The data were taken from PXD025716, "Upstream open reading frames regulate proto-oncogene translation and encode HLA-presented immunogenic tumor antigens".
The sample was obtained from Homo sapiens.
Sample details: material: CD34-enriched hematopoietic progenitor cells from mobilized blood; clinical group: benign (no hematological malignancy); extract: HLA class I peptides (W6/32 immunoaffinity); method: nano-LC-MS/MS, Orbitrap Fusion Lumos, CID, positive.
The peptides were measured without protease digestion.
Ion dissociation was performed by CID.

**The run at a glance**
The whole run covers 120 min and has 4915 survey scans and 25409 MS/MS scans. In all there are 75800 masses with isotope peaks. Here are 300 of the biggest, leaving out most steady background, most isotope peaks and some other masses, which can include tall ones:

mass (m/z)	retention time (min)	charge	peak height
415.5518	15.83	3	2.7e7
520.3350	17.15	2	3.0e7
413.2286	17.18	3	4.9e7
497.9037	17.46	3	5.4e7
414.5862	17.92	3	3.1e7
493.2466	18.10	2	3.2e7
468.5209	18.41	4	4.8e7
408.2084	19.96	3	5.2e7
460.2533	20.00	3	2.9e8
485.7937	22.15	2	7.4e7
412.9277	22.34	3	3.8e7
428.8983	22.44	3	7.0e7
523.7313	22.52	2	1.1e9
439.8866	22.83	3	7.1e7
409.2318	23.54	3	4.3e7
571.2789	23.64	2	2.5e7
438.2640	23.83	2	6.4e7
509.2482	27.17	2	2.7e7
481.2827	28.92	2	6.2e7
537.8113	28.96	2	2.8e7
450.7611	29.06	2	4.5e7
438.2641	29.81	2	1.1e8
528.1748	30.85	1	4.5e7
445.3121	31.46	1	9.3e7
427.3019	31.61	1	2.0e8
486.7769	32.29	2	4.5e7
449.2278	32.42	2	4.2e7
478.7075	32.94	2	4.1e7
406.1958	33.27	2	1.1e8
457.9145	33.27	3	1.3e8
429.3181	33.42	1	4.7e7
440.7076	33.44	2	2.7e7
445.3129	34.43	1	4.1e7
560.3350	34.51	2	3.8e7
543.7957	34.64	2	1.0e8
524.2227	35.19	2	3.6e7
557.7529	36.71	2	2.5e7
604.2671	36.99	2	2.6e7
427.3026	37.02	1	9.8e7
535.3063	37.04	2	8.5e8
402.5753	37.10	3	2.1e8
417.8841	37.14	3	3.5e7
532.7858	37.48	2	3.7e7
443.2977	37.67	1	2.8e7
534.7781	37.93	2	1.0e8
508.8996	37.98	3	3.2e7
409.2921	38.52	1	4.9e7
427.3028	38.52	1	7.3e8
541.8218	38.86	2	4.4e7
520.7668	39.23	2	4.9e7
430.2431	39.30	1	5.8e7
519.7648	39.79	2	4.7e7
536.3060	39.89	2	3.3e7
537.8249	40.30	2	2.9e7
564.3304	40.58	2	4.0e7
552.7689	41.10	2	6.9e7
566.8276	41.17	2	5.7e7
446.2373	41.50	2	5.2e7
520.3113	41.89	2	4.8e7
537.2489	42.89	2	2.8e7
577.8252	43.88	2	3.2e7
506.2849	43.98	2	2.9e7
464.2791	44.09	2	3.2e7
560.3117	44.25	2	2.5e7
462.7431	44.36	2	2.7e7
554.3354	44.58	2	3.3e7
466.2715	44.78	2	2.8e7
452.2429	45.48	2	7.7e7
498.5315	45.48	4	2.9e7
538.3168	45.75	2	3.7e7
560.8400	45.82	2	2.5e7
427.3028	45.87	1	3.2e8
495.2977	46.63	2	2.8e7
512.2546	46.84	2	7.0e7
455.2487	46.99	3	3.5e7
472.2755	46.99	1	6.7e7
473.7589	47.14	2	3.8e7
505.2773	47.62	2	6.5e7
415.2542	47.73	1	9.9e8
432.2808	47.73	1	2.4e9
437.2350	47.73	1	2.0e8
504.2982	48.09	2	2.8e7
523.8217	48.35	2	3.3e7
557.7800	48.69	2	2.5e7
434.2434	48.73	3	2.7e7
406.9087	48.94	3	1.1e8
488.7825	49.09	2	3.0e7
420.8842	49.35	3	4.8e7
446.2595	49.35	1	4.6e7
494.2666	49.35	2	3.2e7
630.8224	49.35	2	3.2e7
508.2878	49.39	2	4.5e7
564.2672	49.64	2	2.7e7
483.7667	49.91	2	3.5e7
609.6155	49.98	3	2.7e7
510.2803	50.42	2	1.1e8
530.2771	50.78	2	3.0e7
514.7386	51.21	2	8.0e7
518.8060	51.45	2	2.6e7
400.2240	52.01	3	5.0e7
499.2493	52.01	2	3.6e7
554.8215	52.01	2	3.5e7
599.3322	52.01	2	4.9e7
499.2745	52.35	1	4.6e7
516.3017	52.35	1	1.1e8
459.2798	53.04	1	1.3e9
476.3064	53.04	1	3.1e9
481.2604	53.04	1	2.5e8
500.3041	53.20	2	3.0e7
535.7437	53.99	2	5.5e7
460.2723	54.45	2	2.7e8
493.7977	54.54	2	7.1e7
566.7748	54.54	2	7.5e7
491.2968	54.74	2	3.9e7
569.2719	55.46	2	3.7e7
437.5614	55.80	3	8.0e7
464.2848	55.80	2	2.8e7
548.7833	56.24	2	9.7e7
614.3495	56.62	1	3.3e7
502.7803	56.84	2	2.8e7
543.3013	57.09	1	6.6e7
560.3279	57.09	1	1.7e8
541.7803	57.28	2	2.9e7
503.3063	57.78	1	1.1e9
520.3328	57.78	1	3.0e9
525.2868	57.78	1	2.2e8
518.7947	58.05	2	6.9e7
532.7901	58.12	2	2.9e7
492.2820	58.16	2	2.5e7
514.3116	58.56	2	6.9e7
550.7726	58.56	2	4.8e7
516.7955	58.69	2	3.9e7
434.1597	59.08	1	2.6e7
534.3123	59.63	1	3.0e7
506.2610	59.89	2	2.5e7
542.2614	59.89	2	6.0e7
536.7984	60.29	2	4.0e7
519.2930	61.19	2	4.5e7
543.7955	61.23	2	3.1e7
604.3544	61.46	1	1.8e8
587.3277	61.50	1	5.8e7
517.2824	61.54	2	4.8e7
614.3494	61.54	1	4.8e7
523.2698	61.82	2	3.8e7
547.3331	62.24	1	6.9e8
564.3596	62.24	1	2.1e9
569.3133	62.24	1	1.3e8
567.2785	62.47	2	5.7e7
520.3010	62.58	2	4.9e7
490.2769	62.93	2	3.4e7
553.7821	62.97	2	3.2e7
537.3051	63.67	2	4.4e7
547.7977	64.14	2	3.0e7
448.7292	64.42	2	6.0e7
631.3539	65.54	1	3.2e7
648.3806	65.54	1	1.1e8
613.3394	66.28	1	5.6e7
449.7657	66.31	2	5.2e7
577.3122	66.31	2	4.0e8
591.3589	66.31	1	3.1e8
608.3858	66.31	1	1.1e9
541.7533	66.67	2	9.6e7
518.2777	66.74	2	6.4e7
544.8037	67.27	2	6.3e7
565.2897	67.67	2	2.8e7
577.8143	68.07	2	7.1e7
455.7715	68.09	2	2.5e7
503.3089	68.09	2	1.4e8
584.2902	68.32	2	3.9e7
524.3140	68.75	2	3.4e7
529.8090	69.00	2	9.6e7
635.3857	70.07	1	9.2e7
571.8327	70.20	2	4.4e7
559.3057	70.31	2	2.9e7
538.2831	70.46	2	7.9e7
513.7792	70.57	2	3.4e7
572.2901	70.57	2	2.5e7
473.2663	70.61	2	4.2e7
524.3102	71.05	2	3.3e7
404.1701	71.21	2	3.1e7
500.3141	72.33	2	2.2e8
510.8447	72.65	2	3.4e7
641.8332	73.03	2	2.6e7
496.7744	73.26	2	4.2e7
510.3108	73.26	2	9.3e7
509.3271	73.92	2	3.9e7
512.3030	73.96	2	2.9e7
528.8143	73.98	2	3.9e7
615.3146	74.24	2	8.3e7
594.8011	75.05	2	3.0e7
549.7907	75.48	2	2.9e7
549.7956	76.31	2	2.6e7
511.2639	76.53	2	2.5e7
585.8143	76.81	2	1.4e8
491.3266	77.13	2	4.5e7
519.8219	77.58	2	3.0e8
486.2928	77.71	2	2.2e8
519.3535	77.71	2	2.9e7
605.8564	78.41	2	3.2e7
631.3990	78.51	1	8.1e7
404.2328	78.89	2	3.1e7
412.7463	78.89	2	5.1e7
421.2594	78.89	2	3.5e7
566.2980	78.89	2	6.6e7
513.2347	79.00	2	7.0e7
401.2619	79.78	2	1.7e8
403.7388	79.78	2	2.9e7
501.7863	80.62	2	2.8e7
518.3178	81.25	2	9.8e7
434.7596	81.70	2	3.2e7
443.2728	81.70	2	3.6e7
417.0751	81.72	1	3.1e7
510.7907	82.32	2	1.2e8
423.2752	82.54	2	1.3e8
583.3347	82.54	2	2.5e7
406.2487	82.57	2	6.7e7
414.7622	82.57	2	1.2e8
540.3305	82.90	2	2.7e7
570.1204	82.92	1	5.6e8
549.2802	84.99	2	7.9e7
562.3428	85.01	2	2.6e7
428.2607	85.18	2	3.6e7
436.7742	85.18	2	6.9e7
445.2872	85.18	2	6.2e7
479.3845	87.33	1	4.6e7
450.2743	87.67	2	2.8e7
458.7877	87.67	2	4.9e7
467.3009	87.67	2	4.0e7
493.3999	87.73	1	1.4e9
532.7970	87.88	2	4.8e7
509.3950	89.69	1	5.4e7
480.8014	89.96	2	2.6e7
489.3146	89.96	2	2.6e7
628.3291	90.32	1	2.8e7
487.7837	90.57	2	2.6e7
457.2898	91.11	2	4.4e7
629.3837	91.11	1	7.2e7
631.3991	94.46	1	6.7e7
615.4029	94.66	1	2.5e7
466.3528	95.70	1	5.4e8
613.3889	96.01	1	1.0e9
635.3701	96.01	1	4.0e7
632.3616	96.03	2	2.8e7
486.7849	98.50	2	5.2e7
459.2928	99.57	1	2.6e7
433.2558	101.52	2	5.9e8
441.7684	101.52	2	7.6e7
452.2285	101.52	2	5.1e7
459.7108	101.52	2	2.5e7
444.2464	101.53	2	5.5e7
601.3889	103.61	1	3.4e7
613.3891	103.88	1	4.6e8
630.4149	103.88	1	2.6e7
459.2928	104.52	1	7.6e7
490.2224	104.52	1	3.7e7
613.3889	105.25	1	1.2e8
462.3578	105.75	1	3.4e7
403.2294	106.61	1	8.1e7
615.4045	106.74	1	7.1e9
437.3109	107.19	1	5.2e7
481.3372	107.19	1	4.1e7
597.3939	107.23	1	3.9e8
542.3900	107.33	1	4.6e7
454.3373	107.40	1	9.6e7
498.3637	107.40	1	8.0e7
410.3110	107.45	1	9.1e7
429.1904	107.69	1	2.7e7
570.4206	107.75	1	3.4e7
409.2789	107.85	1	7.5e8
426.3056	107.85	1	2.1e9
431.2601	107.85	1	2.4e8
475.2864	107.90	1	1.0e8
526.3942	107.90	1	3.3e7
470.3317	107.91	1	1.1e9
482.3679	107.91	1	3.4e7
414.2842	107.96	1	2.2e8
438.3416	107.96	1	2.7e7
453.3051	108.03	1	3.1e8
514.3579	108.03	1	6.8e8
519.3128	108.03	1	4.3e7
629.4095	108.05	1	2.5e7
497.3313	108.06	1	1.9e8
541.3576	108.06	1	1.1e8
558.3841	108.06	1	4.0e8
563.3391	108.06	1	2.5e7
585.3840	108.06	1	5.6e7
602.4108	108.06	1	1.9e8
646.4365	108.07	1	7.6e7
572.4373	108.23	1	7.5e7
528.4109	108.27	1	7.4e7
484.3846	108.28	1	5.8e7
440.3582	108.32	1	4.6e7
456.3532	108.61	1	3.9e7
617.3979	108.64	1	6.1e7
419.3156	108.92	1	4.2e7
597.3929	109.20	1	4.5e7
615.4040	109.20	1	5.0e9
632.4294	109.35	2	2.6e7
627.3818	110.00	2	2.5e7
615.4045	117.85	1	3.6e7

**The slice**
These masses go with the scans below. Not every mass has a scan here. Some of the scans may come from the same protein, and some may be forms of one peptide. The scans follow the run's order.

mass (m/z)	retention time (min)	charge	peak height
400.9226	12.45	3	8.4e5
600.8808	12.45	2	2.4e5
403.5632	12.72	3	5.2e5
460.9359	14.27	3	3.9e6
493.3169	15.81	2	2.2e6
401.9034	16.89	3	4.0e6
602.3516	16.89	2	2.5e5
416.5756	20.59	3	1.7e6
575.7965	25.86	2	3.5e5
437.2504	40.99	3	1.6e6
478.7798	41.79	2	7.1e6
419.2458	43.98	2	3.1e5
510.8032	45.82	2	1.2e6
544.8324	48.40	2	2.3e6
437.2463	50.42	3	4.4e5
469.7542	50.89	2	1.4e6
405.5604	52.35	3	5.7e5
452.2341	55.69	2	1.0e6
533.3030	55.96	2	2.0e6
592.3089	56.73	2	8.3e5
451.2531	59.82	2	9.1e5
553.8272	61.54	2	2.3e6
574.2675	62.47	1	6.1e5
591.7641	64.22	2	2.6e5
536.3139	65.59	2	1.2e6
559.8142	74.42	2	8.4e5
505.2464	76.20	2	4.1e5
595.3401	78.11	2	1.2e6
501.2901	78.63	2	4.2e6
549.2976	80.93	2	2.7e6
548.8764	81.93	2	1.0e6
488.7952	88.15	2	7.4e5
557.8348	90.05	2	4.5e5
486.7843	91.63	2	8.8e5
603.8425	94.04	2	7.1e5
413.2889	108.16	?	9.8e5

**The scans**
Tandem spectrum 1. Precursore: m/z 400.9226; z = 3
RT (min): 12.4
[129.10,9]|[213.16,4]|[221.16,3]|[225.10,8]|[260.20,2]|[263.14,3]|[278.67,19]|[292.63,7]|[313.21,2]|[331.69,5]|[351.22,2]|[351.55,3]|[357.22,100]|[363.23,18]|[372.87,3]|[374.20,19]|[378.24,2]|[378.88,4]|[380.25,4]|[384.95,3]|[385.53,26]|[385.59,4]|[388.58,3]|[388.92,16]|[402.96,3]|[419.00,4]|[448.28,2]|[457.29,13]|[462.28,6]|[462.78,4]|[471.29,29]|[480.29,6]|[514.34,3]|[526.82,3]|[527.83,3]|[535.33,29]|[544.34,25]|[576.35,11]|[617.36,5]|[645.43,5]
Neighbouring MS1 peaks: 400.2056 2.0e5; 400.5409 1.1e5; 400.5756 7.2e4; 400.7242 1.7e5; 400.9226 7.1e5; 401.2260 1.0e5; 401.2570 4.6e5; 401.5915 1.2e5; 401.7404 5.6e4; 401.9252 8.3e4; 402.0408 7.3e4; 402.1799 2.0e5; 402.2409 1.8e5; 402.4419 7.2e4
Marked peaks:
b3++ 221.16
y2+ 260.20
b4++ 278.67
b2+ 313.21
b6++ 378.24
b8-H2O++ 462.28
b8-NH3++ 462.78
b8++ 471.29
b9-NH3++ 526.82
b9++ 535.33
y6+ 645.43
First choice: RRKDAKSVKI, firm

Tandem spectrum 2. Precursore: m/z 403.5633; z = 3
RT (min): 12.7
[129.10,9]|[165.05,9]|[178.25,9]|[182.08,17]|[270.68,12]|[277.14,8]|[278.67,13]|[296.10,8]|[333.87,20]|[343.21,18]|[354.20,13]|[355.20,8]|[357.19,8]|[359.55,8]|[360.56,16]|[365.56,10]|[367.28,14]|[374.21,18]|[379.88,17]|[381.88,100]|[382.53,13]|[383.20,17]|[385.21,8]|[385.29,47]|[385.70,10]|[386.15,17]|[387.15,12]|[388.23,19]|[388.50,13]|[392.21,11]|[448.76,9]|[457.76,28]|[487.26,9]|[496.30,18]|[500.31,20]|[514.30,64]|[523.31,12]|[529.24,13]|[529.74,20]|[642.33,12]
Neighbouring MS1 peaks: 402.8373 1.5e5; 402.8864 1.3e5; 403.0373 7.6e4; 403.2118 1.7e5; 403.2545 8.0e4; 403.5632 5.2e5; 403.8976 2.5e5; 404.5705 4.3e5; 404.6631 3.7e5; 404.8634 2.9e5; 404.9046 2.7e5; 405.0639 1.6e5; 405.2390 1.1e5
Marked peaks:
b5++ 357.19
y6-NH3++ 385.70
y4+ 496.30
y5-NH3+ 642.33
First choice: KRHQYHIRA, tentative

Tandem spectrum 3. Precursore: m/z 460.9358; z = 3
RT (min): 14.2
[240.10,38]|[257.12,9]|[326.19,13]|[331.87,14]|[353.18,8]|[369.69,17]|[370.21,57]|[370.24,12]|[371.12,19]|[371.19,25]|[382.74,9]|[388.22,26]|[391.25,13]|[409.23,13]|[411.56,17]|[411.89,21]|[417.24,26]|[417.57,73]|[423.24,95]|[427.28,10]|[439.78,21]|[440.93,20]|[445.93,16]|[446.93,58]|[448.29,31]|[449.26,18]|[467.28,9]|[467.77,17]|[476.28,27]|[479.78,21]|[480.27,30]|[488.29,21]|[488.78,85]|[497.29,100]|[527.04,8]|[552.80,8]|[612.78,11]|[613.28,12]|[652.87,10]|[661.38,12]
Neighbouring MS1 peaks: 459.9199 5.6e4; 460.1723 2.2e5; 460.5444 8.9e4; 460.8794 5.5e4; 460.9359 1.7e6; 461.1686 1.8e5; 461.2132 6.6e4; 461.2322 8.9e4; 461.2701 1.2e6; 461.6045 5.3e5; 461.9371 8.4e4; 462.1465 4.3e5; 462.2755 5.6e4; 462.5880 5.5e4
Marked peaks:
y3-H2O+ 370.21
y3-NH3+ 371.19
b6-NH3++ 382.74
y3+ 388.22
b6++ 391.25
b7++ 439.78
b8-H2O++ 488.29
b8-NH3++ 488.78
b8++ 497.29
First choice: RRVGRRPDQQL, good

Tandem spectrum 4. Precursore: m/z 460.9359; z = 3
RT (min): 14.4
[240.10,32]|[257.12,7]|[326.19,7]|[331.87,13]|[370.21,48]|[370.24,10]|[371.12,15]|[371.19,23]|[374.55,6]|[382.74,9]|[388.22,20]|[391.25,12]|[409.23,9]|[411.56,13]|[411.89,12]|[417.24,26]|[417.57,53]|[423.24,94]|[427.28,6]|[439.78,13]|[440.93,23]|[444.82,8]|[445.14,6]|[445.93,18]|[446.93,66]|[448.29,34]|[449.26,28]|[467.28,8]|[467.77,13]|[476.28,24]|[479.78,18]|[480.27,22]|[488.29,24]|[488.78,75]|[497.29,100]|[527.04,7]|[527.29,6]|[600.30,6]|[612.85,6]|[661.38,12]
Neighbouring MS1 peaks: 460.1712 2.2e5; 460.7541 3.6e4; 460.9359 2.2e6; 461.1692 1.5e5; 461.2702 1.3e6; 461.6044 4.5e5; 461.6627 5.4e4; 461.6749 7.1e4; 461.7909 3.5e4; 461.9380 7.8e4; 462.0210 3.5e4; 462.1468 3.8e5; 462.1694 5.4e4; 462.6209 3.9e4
Same precursor as scan 3 and at about the same time. The peaks in common include scan 3's b6++, b7++, b8++ and y3+.
Marked peaks:
y3-H2O+ 370.21
y3-NH3+ 371.19
b6-NH3++ 382.74
y3+ 388.22
b6++ 391.25
b7++ 439.78
b8-H2O++ 488.29
b8-NH3++ 488.78
b8++ 497.29
y5+ 600.30
y10++ 612.85
First choice: RRVGRRPDQQL, good

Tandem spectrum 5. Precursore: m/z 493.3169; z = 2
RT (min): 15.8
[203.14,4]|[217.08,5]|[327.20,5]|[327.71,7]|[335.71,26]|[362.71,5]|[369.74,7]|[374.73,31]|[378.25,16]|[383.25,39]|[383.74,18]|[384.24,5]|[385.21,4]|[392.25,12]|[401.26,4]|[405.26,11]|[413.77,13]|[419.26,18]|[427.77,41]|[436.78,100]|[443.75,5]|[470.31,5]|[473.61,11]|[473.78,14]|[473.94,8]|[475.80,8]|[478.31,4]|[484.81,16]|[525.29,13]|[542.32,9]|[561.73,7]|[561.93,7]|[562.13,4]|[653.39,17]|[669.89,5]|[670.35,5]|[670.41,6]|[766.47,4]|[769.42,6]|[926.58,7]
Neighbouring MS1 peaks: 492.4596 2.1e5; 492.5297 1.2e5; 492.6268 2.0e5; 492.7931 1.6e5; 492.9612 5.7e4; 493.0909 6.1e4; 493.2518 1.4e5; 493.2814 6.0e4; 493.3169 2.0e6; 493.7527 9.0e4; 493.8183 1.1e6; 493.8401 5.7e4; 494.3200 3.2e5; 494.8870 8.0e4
Marked peaks:
y2+ 203.14
b6-NH3++ 327.20
b6++ 335.71
b7-H2O++ 383.25
b7-NH3++ 383.74
b7++ 392.25
b8-NH3++ 419.26
b8++ 427.77
precursor-NH3++ 484.81
b5-NH3+ 525.29
b5+ 542.32
b6-NH3+ 653.39
b6+ 670.41
b7-NH3+ 766.47
First choice: RRSAAKIAL, firm

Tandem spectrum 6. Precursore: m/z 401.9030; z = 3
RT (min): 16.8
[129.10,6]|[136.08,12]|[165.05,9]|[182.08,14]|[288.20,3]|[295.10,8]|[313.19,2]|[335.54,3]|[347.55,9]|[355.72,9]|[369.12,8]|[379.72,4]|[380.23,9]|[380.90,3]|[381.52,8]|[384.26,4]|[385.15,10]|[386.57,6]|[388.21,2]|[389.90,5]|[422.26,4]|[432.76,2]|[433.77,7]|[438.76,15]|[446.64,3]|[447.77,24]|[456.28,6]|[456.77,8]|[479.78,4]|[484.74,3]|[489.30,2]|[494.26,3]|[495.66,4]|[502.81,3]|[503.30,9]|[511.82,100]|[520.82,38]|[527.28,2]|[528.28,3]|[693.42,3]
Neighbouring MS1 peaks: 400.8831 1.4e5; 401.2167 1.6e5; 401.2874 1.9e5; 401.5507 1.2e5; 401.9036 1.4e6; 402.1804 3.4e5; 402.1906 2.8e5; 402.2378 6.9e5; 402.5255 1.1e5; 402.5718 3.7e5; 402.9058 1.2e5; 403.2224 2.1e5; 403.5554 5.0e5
Marked peaks:
imm Y 136.08
y1+ 182.08
int. PSK 313.19
b6++ 355.72
b8-H2O++ 438.76
b8++ 447.77
y4+ 494.26
b9-H2O++ 502.81
b9-NH3++ 503.30
b9++ 511.82
b6-NH3+ 693.42
First choice: RRLGVQPSKY, good

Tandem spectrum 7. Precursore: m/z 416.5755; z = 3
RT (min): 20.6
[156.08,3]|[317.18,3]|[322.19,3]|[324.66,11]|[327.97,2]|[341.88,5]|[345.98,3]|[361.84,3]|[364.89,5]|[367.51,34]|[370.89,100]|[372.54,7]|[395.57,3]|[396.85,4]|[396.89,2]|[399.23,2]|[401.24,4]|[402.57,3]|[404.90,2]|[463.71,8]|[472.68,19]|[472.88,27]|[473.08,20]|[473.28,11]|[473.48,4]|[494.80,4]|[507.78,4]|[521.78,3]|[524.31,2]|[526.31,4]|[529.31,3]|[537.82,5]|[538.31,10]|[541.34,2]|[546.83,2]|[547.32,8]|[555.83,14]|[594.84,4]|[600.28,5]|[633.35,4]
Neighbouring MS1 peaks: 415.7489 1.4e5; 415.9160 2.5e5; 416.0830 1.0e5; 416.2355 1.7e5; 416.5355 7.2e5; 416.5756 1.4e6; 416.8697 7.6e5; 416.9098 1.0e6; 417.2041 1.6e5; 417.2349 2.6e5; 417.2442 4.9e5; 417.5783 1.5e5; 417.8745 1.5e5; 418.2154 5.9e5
Marked peaks:
y1+ 156.08
b7-NH3++ 494.80
b8-H2O++ 537.82
b8-NH3++ 538.31
b8++ 546.83
First choice: RRIYRIFSH, tentative

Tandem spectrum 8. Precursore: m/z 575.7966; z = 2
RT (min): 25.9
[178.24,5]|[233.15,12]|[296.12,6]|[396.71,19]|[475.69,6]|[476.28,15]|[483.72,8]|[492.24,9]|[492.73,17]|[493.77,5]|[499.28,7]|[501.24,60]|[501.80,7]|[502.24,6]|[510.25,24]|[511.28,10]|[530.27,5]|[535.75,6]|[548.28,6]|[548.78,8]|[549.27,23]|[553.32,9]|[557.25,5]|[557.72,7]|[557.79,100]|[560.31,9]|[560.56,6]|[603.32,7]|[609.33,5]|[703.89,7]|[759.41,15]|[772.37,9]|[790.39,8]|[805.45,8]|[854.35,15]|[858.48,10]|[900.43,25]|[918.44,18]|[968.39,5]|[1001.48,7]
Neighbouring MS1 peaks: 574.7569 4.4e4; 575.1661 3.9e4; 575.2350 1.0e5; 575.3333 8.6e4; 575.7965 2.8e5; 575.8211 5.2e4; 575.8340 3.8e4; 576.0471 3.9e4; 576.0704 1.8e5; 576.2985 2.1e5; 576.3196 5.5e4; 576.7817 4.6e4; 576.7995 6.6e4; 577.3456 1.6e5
Marked peaks:
y2+ 233.15
b8-H2O++ 501.24
b8++ 510.25
b4-H2O+ 530.27
b4+ 548.28
y6+ 759.41
b6-H2O+ 772.37
b6+ 790.39
y7+ 858.48
b7-H2O+ 900.43
b7+ 918.44
b8-H2O+ 1001.48
First choice: EYVRNQQTI, firm

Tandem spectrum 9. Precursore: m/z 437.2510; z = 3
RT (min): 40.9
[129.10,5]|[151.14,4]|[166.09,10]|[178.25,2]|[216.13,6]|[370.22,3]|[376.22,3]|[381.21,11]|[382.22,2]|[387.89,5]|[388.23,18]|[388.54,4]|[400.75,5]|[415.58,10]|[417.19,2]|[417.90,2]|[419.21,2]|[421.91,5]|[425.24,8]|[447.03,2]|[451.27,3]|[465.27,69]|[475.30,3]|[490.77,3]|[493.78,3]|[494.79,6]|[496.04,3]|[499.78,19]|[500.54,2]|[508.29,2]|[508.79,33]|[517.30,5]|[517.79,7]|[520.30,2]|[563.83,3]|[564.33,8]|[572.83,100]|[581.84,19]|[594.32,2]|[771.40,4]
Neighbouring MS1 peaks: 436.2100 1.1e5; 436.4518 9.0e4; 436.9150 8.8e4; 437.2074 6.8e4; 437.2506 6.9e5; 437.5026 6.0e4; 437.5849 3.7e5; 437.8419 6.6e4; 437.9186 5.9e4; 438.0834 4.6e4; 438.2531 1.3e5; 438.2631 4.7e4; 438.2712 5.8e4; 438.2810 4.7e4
Marked peaks:
y1+ 166.09
int. SK 216.13
y3+ 381.21
b6++ 400.75
b7++ 465.27
b8-H2O++ 499.78
b8++ 508.79
b9-H2O++ 563.83
b9-NH3++ 564.33
b9++ 572.83
First choice: RRLNFLESKF, good

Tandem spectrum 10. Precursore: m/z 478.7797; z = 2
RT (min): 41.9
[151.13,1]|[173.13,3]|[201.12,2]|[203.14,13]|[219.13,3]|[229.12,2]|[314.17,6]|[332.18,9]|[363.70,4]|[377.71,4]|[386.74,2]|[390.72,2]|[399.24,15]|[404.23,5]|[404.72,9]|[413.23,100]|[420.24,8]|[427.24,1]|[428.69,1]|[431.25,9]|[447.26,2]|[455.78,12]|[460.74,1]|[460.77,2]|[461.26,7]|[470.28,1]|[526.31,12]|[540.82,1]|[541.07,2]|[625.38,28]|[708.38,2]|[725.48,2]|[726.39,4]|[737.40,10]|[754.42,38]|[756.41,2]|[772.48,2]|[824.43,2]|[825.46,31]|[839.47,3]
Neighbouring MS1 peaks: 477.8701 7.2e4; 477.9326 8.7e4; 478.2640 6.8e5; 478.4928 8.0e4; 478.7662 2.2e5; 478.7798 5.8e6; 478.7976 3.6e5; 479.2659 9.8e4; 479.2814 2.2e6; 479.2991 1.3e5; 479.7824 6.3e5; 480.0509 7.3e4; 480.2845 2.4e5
Marked peaks:
int. VE-CO 201.12
y2+ 203.14
int. VE 229.12
y3-H2O+ 314.17
y3+ 332.18
b7++ 377.71
b8-H2O++ 404.23
b8-NH3++ 404.72
b8++ 413.23
b4+ 427.24
y4+ 431.25
b5+ 526.31
b6+ 625.38
b7-NH3+ 737.40
b7+ 754.42
b8+ 825.46
First choice: GRVNVVEAL, firm

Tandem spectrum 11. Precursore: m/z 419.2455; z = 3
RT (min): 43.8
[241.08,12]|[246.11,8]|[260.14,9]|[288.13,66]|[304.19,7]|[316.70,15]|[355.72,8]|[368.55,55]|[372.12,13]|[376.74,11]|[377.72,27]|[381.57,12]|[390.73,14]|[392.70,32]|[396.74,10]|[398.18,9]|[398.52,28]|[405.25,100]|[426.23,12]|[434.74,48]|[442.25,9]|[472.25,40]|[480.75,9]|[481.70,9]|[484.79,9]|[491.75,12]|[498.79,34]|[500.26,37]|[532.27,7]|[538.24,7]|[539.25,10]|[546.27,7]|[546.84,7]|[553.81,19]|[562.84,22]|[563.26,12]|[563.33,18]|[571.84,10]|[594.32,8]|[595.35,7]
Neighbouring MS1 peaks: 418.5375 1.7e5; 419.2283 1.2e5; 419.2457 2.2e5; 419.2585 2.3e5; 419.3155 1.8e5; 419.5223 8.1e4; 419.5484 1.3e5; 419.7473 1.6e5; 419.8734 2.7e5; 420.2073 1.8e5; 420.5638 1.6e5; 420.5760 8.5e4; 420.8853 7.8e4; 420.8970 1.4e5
Marked peaks: none
First choice: no reliable match

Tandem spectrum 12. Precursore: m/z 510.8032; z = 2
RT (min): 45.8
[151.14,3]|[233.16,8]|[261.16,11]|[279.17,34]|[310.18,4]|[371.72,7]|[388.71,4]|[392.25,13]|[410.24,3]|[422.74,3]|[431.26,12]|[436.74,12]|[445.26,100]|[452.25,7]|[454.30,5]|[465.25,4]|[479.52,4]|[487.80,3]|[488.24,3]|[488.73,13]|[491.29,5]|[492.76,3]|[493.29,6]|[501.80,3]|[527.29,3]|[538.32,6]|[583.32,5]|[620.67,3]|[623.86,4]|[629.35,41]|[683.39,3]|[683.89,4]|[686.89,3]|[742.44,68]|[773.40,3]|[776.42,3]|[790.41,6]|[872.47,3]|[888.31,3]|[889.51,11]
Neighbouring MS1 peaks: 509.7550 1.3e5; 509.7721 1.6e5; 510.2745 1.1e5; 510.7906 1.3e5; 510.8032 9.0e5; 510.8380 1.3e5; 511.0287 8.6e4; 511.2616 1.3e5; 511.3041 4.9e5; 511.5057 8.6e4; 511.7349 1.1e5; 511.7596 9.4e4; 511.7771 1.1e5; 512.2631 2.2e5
Marked peaks:
y2-H2O+ 261.16
y2+ 279.17
b7++ 371.72
y3+ 392.25
b8++ 445.26
precursor-H2O++ 501.80
b6+ 629.35
b7+ 742.44
b8+ 889.51
First choice: ALHHAVIFL, good

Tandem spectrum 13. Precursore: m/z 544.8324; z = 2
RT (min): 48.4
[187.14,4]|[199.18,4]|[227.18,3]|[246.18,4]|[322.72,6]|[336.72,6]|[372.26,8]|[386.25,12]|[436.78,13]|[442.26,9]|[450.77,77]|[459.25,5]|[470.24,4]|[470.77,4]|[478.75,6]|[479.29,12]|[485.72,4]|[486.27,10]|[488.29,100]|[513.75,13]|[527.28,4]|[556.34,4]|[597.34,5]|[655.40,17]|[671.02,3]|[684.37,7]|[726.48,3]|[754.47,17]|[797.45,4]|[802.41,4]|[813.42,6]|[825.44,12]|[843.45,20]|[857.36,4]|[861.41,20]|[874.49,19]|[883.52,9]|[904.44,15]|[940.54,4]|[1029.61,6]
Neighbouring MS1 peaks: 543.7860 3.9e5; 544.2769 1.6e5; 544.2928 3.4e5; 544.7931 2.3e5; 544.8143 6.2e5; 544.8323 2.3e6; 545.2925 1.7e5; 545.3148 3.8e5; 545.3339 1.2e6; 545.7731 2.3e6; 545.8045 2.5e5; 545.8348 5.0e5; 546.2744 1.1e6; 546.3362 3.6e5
Marked peaks:
b5++ 336.72
b6++ 386.25
b3-H2O+ 442.26
b7++ 450.77
b8-NH3++ 470.77
b8++ 479.29
b4-NH3+ 556.34
b5-NH3+ 655.40
b6-NH3+ 754.47
b7-NH3+ 883.52
b8-NH3+ 940.54
First choice: RRFIVVEGL, firm

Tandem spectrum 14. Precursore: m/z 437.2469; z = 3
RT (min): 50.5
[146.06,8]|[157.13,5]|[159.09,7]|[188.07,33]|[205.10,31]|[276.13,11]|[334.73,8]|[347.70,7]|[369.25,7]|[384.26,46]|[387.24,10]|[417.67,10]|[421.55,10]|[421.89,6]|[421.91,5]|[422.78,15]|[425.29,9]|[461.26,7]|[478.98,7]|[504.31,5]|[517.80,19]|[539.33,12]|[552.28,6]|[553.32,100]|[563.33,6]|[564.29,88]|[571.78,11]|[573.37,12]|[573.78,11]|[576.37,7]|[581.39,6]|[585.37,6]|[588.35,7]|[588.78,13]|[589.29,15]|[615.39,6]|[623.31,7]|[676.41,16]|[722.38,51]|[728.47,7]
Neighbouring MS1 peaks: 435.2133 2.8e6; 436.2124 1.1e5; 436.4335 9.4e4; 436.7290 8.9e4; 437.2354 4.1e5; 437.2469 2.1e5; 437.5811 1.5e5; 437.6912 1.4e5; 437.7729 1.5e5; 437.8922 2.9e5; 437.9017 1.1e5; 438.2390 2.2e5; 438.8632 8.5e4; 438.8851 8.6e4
Marked peaks:
imm W 159.09
y1+ 205.10
y2+ 276.13
int. KAIA 384.26
b9++ 461.26
b10++ 517.80
b5+ 552.28
b11++ 553.32
y5+ 588.35
b6+ 623.31
b7+ 722.38
First choice: TEHLAAVKAIAW, firm

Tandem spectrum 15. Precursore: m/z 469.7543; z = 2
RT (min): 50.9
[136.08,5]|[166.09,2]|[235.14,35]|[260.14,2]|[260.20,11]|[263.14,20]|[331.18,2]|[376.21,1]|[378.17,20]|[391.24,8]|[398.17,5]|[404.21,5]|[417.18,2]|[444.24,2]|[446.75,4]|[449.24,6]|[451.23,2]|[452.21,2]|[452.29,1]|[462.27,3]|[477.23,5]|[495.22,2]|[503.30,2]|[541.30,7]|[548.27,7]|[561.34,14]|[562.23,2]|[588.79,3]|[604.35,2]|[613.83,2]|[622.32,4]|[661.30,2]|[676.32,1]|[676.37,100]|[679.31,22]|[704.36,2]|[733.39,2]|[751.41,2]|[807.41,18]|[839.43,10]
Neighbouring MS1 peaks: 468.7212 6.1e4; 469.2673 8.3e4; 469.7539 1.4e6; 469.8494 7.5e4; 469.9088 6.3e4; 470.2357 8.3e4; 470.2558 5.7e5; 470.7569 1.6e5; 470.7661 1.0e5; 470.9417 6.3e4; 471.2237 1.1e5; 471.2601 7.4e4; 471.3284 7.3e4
Marked peaks:
imm Y 136.08
a2+ 235.14
int. MK 260.14
y2+ 260.20
b2+ 263.14
int. AMK 331.18
b3+ 378.17
y3+ 391.24
b7++ 404.21
int. DVAM 417.18
a4+ 449.24
y4+ 462.27
b4+ 477.23
b5+ 548.27
y5+ 561.34
b6-H2O+ 661.30
y6+ 676.37
b6+ 679.31
b7+ 807.41
y7+ 839.43
First choice: VYDVAMKL, firm

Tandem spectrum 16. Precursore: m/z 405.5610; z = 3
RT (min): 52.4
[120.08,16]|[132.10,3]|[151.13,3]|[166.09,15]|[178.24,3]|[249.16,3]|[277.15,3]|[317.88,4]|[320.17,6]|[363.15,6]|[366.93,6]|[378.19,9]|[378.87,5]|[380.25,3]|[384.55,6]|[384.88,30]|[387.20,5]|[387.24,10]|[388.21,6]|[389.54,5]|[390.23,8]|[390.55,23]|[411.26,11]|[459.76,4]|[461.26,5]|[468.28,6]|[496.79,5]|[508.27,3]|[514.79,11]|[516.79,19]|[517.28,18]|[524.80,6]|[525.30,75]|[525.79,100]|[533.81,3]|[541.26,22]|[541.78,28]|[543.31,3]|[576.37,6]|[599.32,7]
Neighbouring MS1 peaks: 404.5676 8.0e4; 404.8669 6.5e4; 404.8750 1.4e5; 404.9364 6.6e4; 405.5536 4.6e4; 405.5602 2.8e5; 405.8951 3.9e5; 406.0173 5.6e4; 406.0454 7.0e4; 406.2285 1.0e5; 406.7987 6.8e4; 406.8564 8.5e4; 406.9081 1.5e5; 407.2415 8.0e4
Marked peaks:
imm F 120.08
y1+ 166.09
b6++ 411.26
b7-NH3++ 459.76
b7++ 468.28
b8-NH3++ 516.79
b8++ 525.30
First choice: LRYKFLNNF, good

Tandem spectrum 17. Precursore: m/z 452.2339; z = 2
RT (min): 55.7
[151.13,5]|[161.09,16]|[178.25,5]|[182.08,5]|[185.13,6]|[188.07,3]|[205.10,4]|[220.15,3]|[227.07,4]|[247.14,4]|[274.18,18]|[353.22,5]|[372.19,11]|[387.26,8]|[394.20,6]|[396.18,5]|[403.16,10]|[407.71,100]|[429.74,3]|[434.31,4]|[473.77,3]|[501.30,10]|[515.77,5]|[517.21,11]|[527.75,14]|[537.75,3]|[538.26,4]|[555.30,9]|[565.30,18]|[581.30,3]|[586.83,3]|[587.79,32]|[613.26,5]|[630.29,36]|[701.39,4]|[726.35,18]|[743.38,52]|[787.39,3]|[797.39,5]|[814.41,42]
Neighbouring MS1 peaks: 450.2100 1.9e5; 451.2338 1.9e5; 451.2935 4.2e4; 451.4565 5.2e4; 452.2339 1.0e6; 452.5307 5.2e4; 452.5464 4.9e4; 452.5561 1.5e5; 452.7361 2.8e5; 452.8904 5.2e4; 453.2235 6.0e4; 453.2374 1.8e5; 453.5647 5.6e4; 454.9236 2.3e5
Marked peaks:
y2+ 161.09
int. LA 185.13
y3+ 274.18
y4+ 387.26
b4+ 403.16
y5+ 501.30
b5+ 517.21
b6-NH3+ 613.26
b6+ 630.29
y7+ 701.39
b7-NH3+ 726.35
b7+ 743.38
b8-NH3+ 797.39
b8+ 814.41
First choice: AMAENILAA, firm

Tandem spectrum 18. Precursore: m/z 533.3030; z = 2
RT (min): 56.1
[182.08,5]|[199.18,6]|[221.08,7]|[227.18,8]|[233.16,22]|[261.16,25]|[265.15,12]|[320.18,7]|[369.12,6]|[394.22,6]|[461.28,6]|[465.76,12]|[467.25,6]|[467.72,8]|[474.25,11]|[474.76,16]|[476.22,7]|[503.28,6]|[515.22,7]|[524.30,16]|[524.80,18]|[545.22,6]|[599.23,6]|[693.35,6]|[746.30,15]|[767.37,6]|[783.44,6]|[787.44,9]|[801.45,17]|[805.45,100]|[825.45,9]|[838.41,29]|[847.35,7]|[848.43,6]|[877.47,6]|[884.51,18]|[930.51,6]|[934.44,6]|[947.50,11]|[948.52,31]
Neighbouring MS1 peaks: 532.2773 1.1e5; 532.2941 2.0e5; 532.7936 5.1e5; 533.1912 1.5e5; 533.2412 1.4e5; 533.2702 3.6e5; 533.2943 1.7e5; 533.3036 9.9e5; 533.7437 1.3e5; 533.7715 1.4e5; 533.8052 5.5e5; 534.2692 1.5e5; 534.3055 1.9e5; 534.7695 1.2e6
Marked peaks:
a2+ 233.16
b2+ 261.16
y2+ 265.15
y7-H2O++ 394.22
y4+ 461.28
b8-H2O++ 465.76
b8++ 474.76
precursor-H2O++ 524.30
precursor-H2O++ isotope 524.80
b7-H2O+ 783.44
y7-H2O+ 787.44
b7+ 801.45
y7+ 805.45
b8-H2O+ 930.51
b8+ 948.52
First choice: IFSEKPVFV, firm

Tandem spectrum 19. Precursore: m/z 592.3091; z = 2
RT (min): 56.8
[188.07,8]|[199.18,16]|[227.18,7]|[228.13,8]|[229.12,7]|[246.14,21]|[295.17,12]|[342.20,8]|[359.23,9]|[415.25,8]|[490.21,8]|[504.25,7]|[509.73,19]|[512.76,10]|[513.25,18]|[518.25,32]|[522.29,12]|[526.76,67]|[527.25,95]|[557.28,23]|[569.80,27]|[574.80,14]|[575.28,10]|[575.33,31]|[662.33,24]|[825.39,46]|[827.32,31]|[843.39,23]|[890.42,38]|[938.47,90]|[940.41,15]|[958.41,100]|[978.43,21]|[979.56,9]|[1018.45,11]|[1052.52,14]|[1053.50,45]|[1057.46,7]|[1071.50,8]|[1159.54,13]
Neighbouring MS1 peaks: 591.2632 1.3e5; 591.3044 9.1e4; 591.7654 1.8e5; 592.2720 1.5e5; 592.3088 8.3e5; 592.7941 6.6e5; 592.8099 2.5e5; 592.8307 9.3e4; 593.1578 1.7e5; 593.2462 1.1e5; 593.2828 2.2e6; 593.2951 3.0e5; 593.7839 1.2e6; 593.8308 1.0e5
Marked peaks:
y2-H2O+ 228.13
y2-NH3+ 229.12
y2+ 246.14
y3-NH3+ 342.20
y3+ 359.23
b8-NH3++ 518.25
y4+ 522.29
b8++ 526.76
y8-NH3++ 527.25
b5+ 662.33
b6+ 825.39
b7+ 938.47
b8+ 1052.52
y8-NH3+ 1053.50
First choice: IRNDYYLNL, fair or LRNDYYLNI, speculative

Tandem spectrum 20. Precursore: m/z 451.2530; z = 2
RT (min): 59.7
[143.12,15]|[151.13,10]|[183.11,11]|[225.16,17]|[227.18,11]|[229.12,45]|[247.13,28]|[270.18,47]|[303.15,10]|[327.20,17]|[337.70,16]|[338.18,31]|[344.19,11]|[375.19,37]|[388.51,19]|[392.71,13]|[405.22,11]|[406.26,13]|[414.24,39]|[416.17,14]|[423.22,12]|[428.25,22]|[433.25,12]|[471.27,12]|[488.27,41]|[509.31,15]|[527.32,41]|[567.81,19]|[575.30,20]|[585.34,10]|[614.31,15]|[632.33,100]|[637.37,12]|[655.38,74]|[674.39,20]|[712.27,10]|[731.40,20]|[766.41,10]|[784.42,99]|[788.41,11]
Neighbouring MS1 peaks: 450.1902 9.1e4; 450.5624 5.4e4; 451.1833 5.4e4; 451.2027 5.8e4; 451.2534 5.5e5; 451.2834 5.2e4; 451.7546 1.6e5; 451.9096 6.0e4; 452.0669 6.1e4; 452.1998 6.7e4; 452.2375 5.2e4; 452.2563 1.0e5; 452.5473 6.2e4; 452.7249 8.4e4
Marked peaks:
a2+ 143.12
y2-H2O+ 229.12
y2+ 247.13
b3+ 270.18
b4+ 327.20
y3+ 375.19
b5+ 414.24
y4+ 488.27
b6-H2O+ 509.31
b6+ 527.32
y5+ 575.30
y6-H2O+ 614.31
y6+ 632.33
b7-H2O+ 637.37
b7+ 655.38
y7+ 731.40
b8-H2O+ 766.41
b8+ 784.42
First choice: GLVGSLQEV, firm

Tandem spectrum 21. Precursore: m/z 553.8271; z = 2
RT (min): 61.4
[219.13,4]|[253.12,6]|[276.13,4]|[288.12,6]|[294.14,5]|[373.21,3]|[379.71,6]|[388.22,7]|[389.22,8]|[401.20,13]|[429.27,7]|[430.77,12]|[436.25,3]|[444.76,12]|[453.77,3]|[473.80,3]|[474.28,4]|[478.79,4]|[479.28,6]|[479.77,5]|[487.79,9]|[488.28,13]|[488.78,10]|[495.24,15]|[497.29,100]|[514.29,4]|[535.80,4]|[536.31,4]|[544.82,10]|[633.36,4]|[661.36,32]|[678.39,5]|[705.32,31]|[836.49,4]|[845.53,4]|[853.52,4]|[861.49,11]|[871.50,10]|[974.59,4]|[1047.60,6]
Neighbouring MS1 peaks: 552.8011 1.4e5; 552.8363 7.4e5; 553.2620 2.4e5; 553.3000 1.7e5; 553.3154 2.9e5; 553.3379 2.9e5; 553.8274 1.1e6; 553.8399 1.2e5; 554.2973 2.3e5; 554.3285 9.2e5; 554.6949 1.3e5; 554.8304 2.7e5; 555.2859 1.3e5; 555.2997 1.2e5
Marked peaks:
y2+ 219.13
b6-NH3++ 379.71
b6++ 388.22
y4+ 429.27
b7-NH3++ 436.25
b7++ 444.76
b8-H2O++ 479.28
b8-NH3++ 479.77
b8++ 488.28
b4-NH3+ 514.29
precursor-H2O++ 544.82
b5-NH3+ 661.36
b5+ 678.39
b7-NH3+ 871.50
First choice: RRFAFPLSL, firm

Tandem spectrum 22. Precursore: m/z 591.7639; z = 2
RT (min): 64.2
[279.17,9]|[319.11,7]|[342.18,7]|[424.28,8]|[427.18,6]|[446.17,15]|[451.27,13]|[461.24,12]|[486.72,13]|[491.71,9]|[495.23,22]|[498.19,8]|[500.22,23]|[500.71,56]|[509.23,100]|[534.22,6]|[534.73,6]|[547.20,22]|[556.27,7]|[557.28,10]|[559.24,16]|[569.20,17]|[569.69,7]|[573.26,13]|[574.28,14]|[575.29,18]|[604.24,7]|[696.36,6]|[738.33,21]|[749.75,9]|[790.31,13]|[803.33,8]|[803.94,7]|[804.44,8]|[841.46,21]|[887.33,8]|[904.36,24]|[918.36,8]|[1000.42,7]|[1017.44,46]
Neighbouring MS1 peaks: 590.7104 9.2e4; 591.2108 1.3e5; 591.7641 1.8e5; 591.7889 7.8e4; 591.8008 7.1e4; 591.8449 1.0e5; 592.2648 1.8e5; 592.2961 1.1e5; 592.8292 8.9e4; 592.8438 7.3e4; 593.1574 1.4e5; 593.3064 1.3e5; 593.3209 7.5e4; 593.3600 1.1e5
Marked peaks:
y2+ 279.17
b8-H2O++ 500.22
b8-NH3++ 500.71
b8++ 509.23
b5+ 604.24
b6+ 790.31
b7-NH3+ 887.33
b7+ 904.36
b8-NH3+ 1000.42
b8+ 1017.44
First choice: SYHSEWNLF, firm

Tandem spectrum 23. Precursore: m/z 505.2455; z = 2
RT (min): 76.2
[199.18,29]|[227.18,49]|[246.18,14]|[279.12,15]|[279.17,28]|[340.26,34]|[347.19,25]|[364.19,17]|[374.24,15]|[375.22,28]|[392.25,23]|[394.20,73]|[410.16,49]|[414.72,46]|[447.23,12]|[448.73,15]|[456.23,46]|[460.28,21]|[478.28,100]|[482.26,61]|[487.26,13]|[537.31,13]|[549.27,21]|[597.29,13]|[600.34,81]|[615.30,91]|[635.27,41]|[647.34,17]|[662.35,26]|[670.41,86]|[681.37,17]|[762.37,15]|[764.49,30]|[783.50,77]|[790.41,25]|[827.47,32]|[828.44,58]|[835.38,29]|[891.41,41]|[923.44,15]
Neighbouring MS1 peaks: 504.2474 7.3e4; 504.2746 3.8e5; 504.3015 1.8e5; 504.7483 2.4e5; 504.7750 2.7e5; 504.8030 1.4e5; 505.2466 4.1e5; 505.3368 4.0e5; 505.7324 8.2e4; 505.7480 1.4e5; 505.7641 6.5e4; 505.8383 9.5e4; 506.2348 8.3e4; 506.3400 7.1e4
Marked peaks:
b2+ 279.12
y4+ 375.22
b3+ 410.16
y6+ 600.34
b5+ 635.27
b7+ 835.38
First choice: FMMPQSLGV, firm
Looks chimeric with: SLYNALQSL [z=2] - y3+ 347.19, b3+ 364.19, y4+ 460.28, b5+ 549.27, b6+ 662.35, b7+ 790.41

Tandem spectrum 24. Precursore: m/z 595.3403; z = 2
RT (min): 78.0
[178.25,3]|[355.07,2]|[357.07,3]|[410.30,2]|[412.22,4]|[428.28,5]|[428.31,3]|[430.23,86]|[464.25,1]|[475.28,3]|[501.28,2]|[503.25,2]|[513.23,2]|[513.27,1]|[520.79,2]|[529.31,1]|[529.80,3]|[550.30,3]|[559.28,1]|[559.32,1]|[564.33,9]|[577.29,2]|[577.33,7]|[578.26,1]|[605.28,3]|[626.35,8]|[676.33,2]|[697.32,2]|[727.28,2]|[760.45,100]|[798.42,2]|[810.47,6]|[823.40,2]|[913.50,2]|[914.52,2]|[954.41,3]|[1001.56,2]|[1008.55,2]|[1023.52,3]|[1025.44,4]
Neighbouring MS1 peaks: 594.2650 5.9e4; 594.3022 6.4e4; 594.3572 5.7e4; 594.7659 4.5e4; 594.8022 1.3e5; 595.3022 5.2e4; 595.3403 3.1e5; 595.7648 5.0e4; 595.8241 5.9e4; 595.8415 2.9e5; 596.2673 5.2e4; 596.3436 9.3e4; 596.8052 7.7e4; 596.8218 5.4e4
Marked peaks:
y5-H2O+ 412.22
y5+ 430.23
b9++ 501.28
b10-H2O++ 520.79
b10++ 529.80
b4+ 564.33
y7+ 626.35
b6+ 760.45
b8+ 914.52
b9+ 1001.56
First choice: FRLFPVPGSGL, firm

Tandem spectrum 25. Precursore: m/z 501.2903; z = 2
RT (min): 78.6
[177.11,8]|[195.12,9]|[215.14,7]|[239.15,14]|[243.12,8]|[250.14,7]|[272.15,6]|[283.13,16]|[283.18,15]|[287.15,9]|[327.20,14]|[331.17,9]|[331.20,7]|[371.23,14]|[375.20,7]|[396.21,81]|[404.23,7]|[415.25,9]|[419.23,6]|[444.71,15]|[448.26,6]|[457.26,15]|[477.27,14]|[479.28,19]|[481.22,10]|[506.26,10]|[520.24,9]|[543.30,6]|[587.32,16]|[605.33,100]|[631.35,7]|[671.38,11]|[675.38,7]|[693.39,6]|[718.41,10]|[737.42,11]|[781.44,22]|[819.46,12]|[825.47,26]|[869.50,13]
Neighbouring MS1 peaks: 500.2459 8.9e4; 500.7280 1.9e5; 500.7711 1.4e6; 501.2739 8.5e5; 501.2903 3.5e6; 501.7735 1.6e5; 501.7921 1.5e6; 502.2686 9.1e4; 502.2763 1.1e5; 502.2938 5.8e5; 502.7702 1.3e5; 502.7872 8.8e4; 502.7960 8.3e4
Marked peaks:
y3+ 331.20
b6+ 671.38
b7-H2O+ 781.44
First choice: VLVEMVQAL, tentative
Looks chimeric with: SAVTFVLTY [z=2] - y2+ 283.13, y3+ 396.21, b5+ 506.26, b6+ 605.33, b7+ 718.41, b8+ 819.46

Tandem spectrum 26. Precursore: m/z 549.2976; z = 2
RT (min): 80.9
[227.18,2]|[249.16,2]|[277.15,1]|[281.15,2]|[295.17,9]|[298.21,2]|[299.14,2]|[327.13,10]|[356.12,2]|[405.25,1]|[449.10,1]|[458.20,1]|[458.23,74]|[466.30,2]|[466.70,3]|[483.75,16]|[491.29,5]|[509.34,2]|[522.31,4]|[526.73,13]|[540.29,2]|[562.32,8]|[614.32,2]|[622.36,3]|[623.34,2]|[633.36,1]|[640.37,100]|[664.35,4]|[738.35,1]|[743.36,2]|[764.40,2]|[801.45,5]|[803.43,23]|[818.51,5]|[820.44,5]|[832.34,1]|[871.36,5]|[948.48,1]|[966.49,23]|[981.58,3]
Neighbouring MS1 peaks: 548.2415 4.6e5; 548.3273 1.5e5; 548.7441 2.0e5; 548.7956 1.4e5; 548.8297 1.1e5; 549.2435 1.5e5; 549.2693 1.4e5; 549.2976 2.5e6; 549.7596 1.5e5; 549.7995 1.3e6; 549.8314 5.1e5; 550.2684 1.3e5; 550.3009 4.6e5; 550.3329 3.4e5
Marked peaks:
int. IL 227.18
y2-H2O+ 277.15
y2+ 295.17
int. YY-CO 299.14
int. YY 327.13
y3+ 458.23
precursor-H2O++ 540.29
y5+ 614.32
b6-H2O+ 622.36
b6-NH3+ 623.34
b6+ 640.37
y6+ 743.36
b7+ 803.43
b8-H2O+ 948.48
b8+ 966.49
First choice: QILEGVYYL, firm

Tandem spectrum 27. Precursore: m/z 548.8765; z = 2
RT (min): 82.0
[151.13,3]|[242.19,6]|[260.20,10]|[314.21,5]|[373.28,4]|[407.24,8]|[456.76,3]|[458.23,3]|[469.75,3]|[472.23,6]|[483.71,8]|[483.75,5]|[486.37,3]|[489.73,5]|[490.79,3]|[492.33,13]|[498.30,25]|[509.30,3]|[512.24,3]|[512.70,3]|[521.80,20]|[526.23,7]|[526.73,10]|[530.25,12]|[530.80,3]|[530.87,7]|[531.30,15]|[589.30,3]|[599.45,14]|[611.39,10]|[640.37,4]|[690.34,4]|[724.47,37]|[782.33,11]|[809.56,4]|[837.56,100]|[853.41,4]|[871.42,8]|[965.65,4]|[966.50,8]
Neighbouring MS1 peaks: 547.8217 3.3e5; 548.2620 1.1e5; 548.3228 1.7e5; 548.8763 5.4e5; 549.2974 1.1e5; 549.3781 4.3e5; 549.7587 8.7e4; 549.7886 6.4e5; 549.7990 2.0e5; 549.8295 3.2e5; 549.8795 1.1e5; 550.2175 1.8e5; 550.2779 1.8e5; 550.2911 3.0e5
Marked peaks:
y2-H2O+ 242.19
y2+ 260.20
y3+ 373.28
y4+ 486.37
b4+ 498.30
y5+ 599.45
b5+ 611.39
b6+ 724.47
a7+ 809.56
b7+ 837.56
b8+ 965.65
First choice: RLLDILLKL, firm
Looks chimeric with: FLQEATLYL [z=2] - y4+ 509.30, b5+ 589.30, b6+ 690.34, b8+ 966.50

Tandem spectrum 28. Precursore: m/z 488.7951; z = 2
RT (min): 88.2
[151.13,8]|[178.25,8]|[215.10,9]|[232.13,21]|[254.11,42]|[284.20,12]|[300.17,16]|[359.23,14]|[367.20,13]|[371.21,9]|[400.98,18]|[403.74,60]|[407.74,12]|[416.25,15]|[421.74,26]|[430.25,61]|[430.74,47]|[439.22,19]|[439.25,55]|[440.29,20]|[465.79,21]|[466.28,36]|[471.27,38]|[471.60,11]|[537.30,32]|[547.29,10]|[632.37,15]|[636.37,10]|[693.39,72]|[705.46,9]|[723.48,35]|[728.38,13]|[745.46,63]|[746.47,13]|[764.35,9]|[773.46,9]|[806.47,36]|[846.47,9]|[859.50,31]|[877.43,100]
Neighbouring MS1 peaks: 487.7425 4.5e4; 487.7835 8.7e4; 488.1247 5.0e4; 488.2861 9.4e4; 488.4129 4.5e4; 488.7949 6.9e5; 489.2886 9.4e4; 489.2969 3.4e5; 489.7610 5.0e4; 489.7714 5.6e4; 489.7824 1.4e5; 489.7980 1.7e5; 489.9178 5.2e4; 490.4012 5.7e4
Marked peaks:
b3+ 284.20
y8++ 403.74
y6+ 636.37
y7+ 693.39
a8+ 745.46
b8+ 773.46
y8+ 806.47
First choice: GLLGITAFKG, fair

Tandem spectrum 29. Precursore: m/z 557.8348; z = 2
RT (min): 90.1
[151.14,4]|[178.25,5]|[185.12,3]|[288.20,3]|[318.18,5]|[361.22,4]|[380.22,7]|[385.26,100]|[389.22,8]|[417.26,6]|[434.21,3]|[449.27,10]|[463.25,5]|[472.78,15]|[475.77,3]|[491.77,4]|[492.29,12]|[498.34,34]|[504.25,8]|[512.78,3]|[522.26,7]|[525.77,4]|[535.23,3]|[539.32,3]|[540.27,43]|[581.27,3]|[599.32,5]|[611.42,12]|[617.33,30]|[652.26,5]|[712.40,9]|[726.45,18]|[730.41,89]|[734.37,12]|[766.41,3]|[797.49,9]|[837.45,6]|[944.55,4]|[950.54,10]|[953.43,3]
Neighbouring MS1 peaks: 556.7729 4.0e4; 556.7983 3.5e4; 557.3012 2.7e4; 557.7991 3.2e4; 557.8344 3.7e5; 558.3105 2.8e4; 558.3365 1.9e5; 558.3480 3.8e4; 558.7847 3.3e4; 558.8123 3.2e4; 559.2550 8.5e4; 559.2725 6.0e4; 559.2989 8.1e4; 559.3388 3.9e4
Marked peaks:
y2+ 288.20
b3+ 318.18
a4+ 361.22
y3+ 385.26
b4+ 389.22
y8++ 472.78
b9++ 492.29
y4+ 498.34
b5+ 504.25
b6-H2O+ 599.32
y5+ 611.42
b6+ 617.33
b7-H2O+ 712.40
y6+ 726.45
b7+ 730.41
y7+ 797.49
y8+ 944.55
First choice: GLFADLLPRL, firm

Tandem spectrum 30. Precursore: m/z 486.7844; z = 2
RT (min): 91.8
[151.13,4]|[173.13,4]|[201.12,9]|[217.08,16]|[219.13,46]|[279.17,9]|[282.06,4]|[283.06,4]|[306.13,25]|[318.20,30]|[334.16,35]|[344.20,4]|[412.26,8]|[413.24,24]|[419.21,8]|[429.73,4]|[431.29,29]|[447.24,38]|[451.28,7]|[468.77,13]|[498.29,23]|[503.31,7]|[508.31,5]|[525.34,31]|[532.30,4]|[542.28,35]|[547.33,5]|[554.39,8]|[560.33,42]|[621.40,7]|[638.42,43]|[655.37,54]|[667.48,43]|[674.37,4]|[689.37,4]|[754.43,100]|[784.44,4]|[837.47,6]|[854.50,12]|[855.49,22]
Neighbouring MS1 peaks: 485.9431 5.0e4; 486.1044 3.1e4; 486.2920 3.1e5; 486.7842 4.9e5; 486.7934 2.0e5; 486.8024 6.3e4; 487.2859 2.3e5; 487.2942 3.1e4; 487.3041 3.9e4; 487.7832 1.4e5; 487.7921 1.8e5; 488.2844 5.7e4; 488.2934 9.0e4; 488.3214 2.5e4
Marked peaks:
y2-H2O+ 201.12
y2+ 219.13
y3+ 318.20
b4+ 413.24
y4+ 431.29
b5+ 542.28
y5+ 560.33
b6+ 655.37
y6+ 689.37
b7+ 754.43
y7-H2O+ 784.44
b8-H2O+ 837.47
b8+ 855.49
First choice: GLLEELVTV, firm
Looks chimeric with: ALLNILSEV [z=2] - y3+ 334.16, b4+ 412.26, y4+ 447.24, b5+ 525.34, b6+ 638.42, y6+ 674.37, b8+ 854.50

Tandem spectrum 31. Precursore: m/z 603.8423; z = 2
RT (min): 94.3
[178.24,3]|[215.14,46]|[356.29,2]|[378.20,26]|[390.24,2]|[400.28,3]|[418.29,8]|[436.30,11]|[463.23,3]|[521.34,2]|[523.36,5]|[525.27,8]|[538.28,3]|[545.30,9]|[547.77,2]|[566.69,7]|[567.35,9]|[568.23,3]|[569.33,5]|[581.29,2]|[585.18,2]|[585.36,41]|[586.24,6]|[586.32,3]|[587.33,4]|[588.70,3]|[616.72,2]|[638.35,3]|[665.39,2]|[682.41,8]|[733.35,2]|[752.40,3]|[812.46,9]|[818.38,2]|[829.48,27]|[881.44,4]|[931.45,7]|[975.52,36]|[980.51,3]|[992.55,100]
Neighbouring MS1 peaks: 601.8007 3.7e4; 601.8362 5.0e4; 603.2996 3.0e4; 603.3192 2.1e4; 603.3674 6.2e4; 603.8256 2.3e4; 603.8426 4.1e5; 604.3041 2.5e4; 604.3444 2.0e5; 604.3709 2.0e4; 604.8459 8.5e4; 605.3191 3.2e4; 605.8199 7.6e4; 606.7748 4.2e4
Marked peaks:
y2+ 215.14
y3+ 378.20
y4+ 525.27
b5+ 569.33
y5+ 638.35
b6-NH3+ 665.39
b6+ 682.41
y6+ 752.40
b7-NH3+ 812.46
b7+ 829.48
y7+ 881.44
b8-NH3+ 975.52
y8+ 980.51
b8+ 992.55
First choice: IIVENLFYPV, firm

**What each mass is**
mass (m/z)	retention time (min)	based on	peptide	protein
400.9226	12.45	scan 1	RRKDAKSVKI	RPL38
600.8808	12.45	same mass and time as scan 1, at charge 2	RRKDAKSVKI	RPL38
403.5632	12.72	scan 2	KRHQYHIRA (uncertain)	GLUL, if the peptide is right
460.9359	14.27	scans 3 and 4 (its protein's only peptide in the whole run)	RRVGRRPDQQL	SERBP1 (rests on one peptide)
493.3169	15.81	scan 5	RRSAAKIAL	LIX1L
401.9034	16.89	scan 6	RRLGVQPSKY	MAGEF1
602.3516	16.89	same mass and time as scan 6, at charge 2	RRLGVQPSKY	MAGEF1
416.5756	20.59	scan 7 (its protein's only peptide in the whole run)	RRIYRIFSH (uncertain)	MOB4, if the peptide is right (rests on one peptide)
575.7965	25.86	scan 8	EYVRNQQTI	BZW1
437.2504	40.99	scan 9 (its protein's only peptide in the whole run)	RRLNFLESKF	AMPD3 (rests on one peptide)
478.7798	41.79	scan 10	GRVNVVEAL	LIX1L
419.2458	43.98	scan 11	unknown	-
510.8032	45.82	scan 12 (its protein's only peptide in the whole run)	ALHHAVIFL	ERMP1 (rests on one peptide)
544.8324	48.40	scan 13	RRFIVVEGL	SPTLC1
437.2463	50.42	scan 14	TEHLAAVKAIAW	FZR1
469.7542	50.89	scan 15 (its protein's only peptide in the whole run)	VYDVAMKL	VCPIP1 (rests on one peptide)
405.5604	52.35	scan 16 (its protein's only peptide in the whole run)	LRYKFLNNF	GBE1 (rests on one peptide)
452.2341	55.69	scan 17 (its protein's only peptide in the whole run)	AMAENILAA	NOL4L (rests on one peptide)
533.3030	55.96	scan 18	IFSEKPVFV	SORL1
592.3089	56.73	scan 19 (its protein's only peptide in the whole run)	IRNDYYLNL (I or L uncertain)	CDC20 (or a close relative) (rests on one peptide)
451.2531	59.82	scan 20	GLVGSLQEV	ANAPC1
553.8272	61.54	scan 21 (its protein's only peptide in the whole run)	RRFAFPLSL	EIF2B5 (rests on one peptide)
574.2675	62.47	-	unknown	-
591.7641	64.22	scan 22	SYHSEWNLF	ANAPC1
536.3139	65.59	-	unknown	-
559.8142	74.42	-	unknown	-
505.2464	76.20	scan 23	FMMPQSLGV	ATG4B
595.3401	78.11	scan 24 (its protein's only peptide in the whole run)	FRLFPVPGSGL	LAMP2 (rests on one peptide)
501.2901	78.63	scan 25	VLVEMVQAL (uncertain)	SPTLC1, if the peptide is right
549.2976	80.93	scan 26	QILEGVYYL	STK17B
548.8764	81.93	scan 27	RLLDILLKL	WDFY3
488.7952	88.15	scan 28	GLLGITAFKG (uncertain)	-
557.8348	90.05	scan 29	GLFADLLPRL	MROH6
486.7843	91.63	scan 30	GLLEELVTV	MROH6
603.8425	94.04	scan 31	IIVENLFYPV	PTBP1
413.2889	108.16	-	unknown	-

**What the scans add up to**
- Scans 5 and 10: 2 peptides of LIX1-like protein (LIX1L, Q8IVB5). These scans cover residues 96-104 and 161-169 of its 337 residues.
- Scans 20 and 22: 2 peptides of Anaphase-promoting complex subunit 1 (ANAPC1, Q9H1A4). These scans cover residues 56-64 and 652-660 of its 1944 residues.
- Scans 29 and 30: 2 peptides of Maestro heat-like repeat-containing protein family member 6 (MROH6, A6NGR9). These scans cover residues 360-369 and 564-572 of its 719 residues.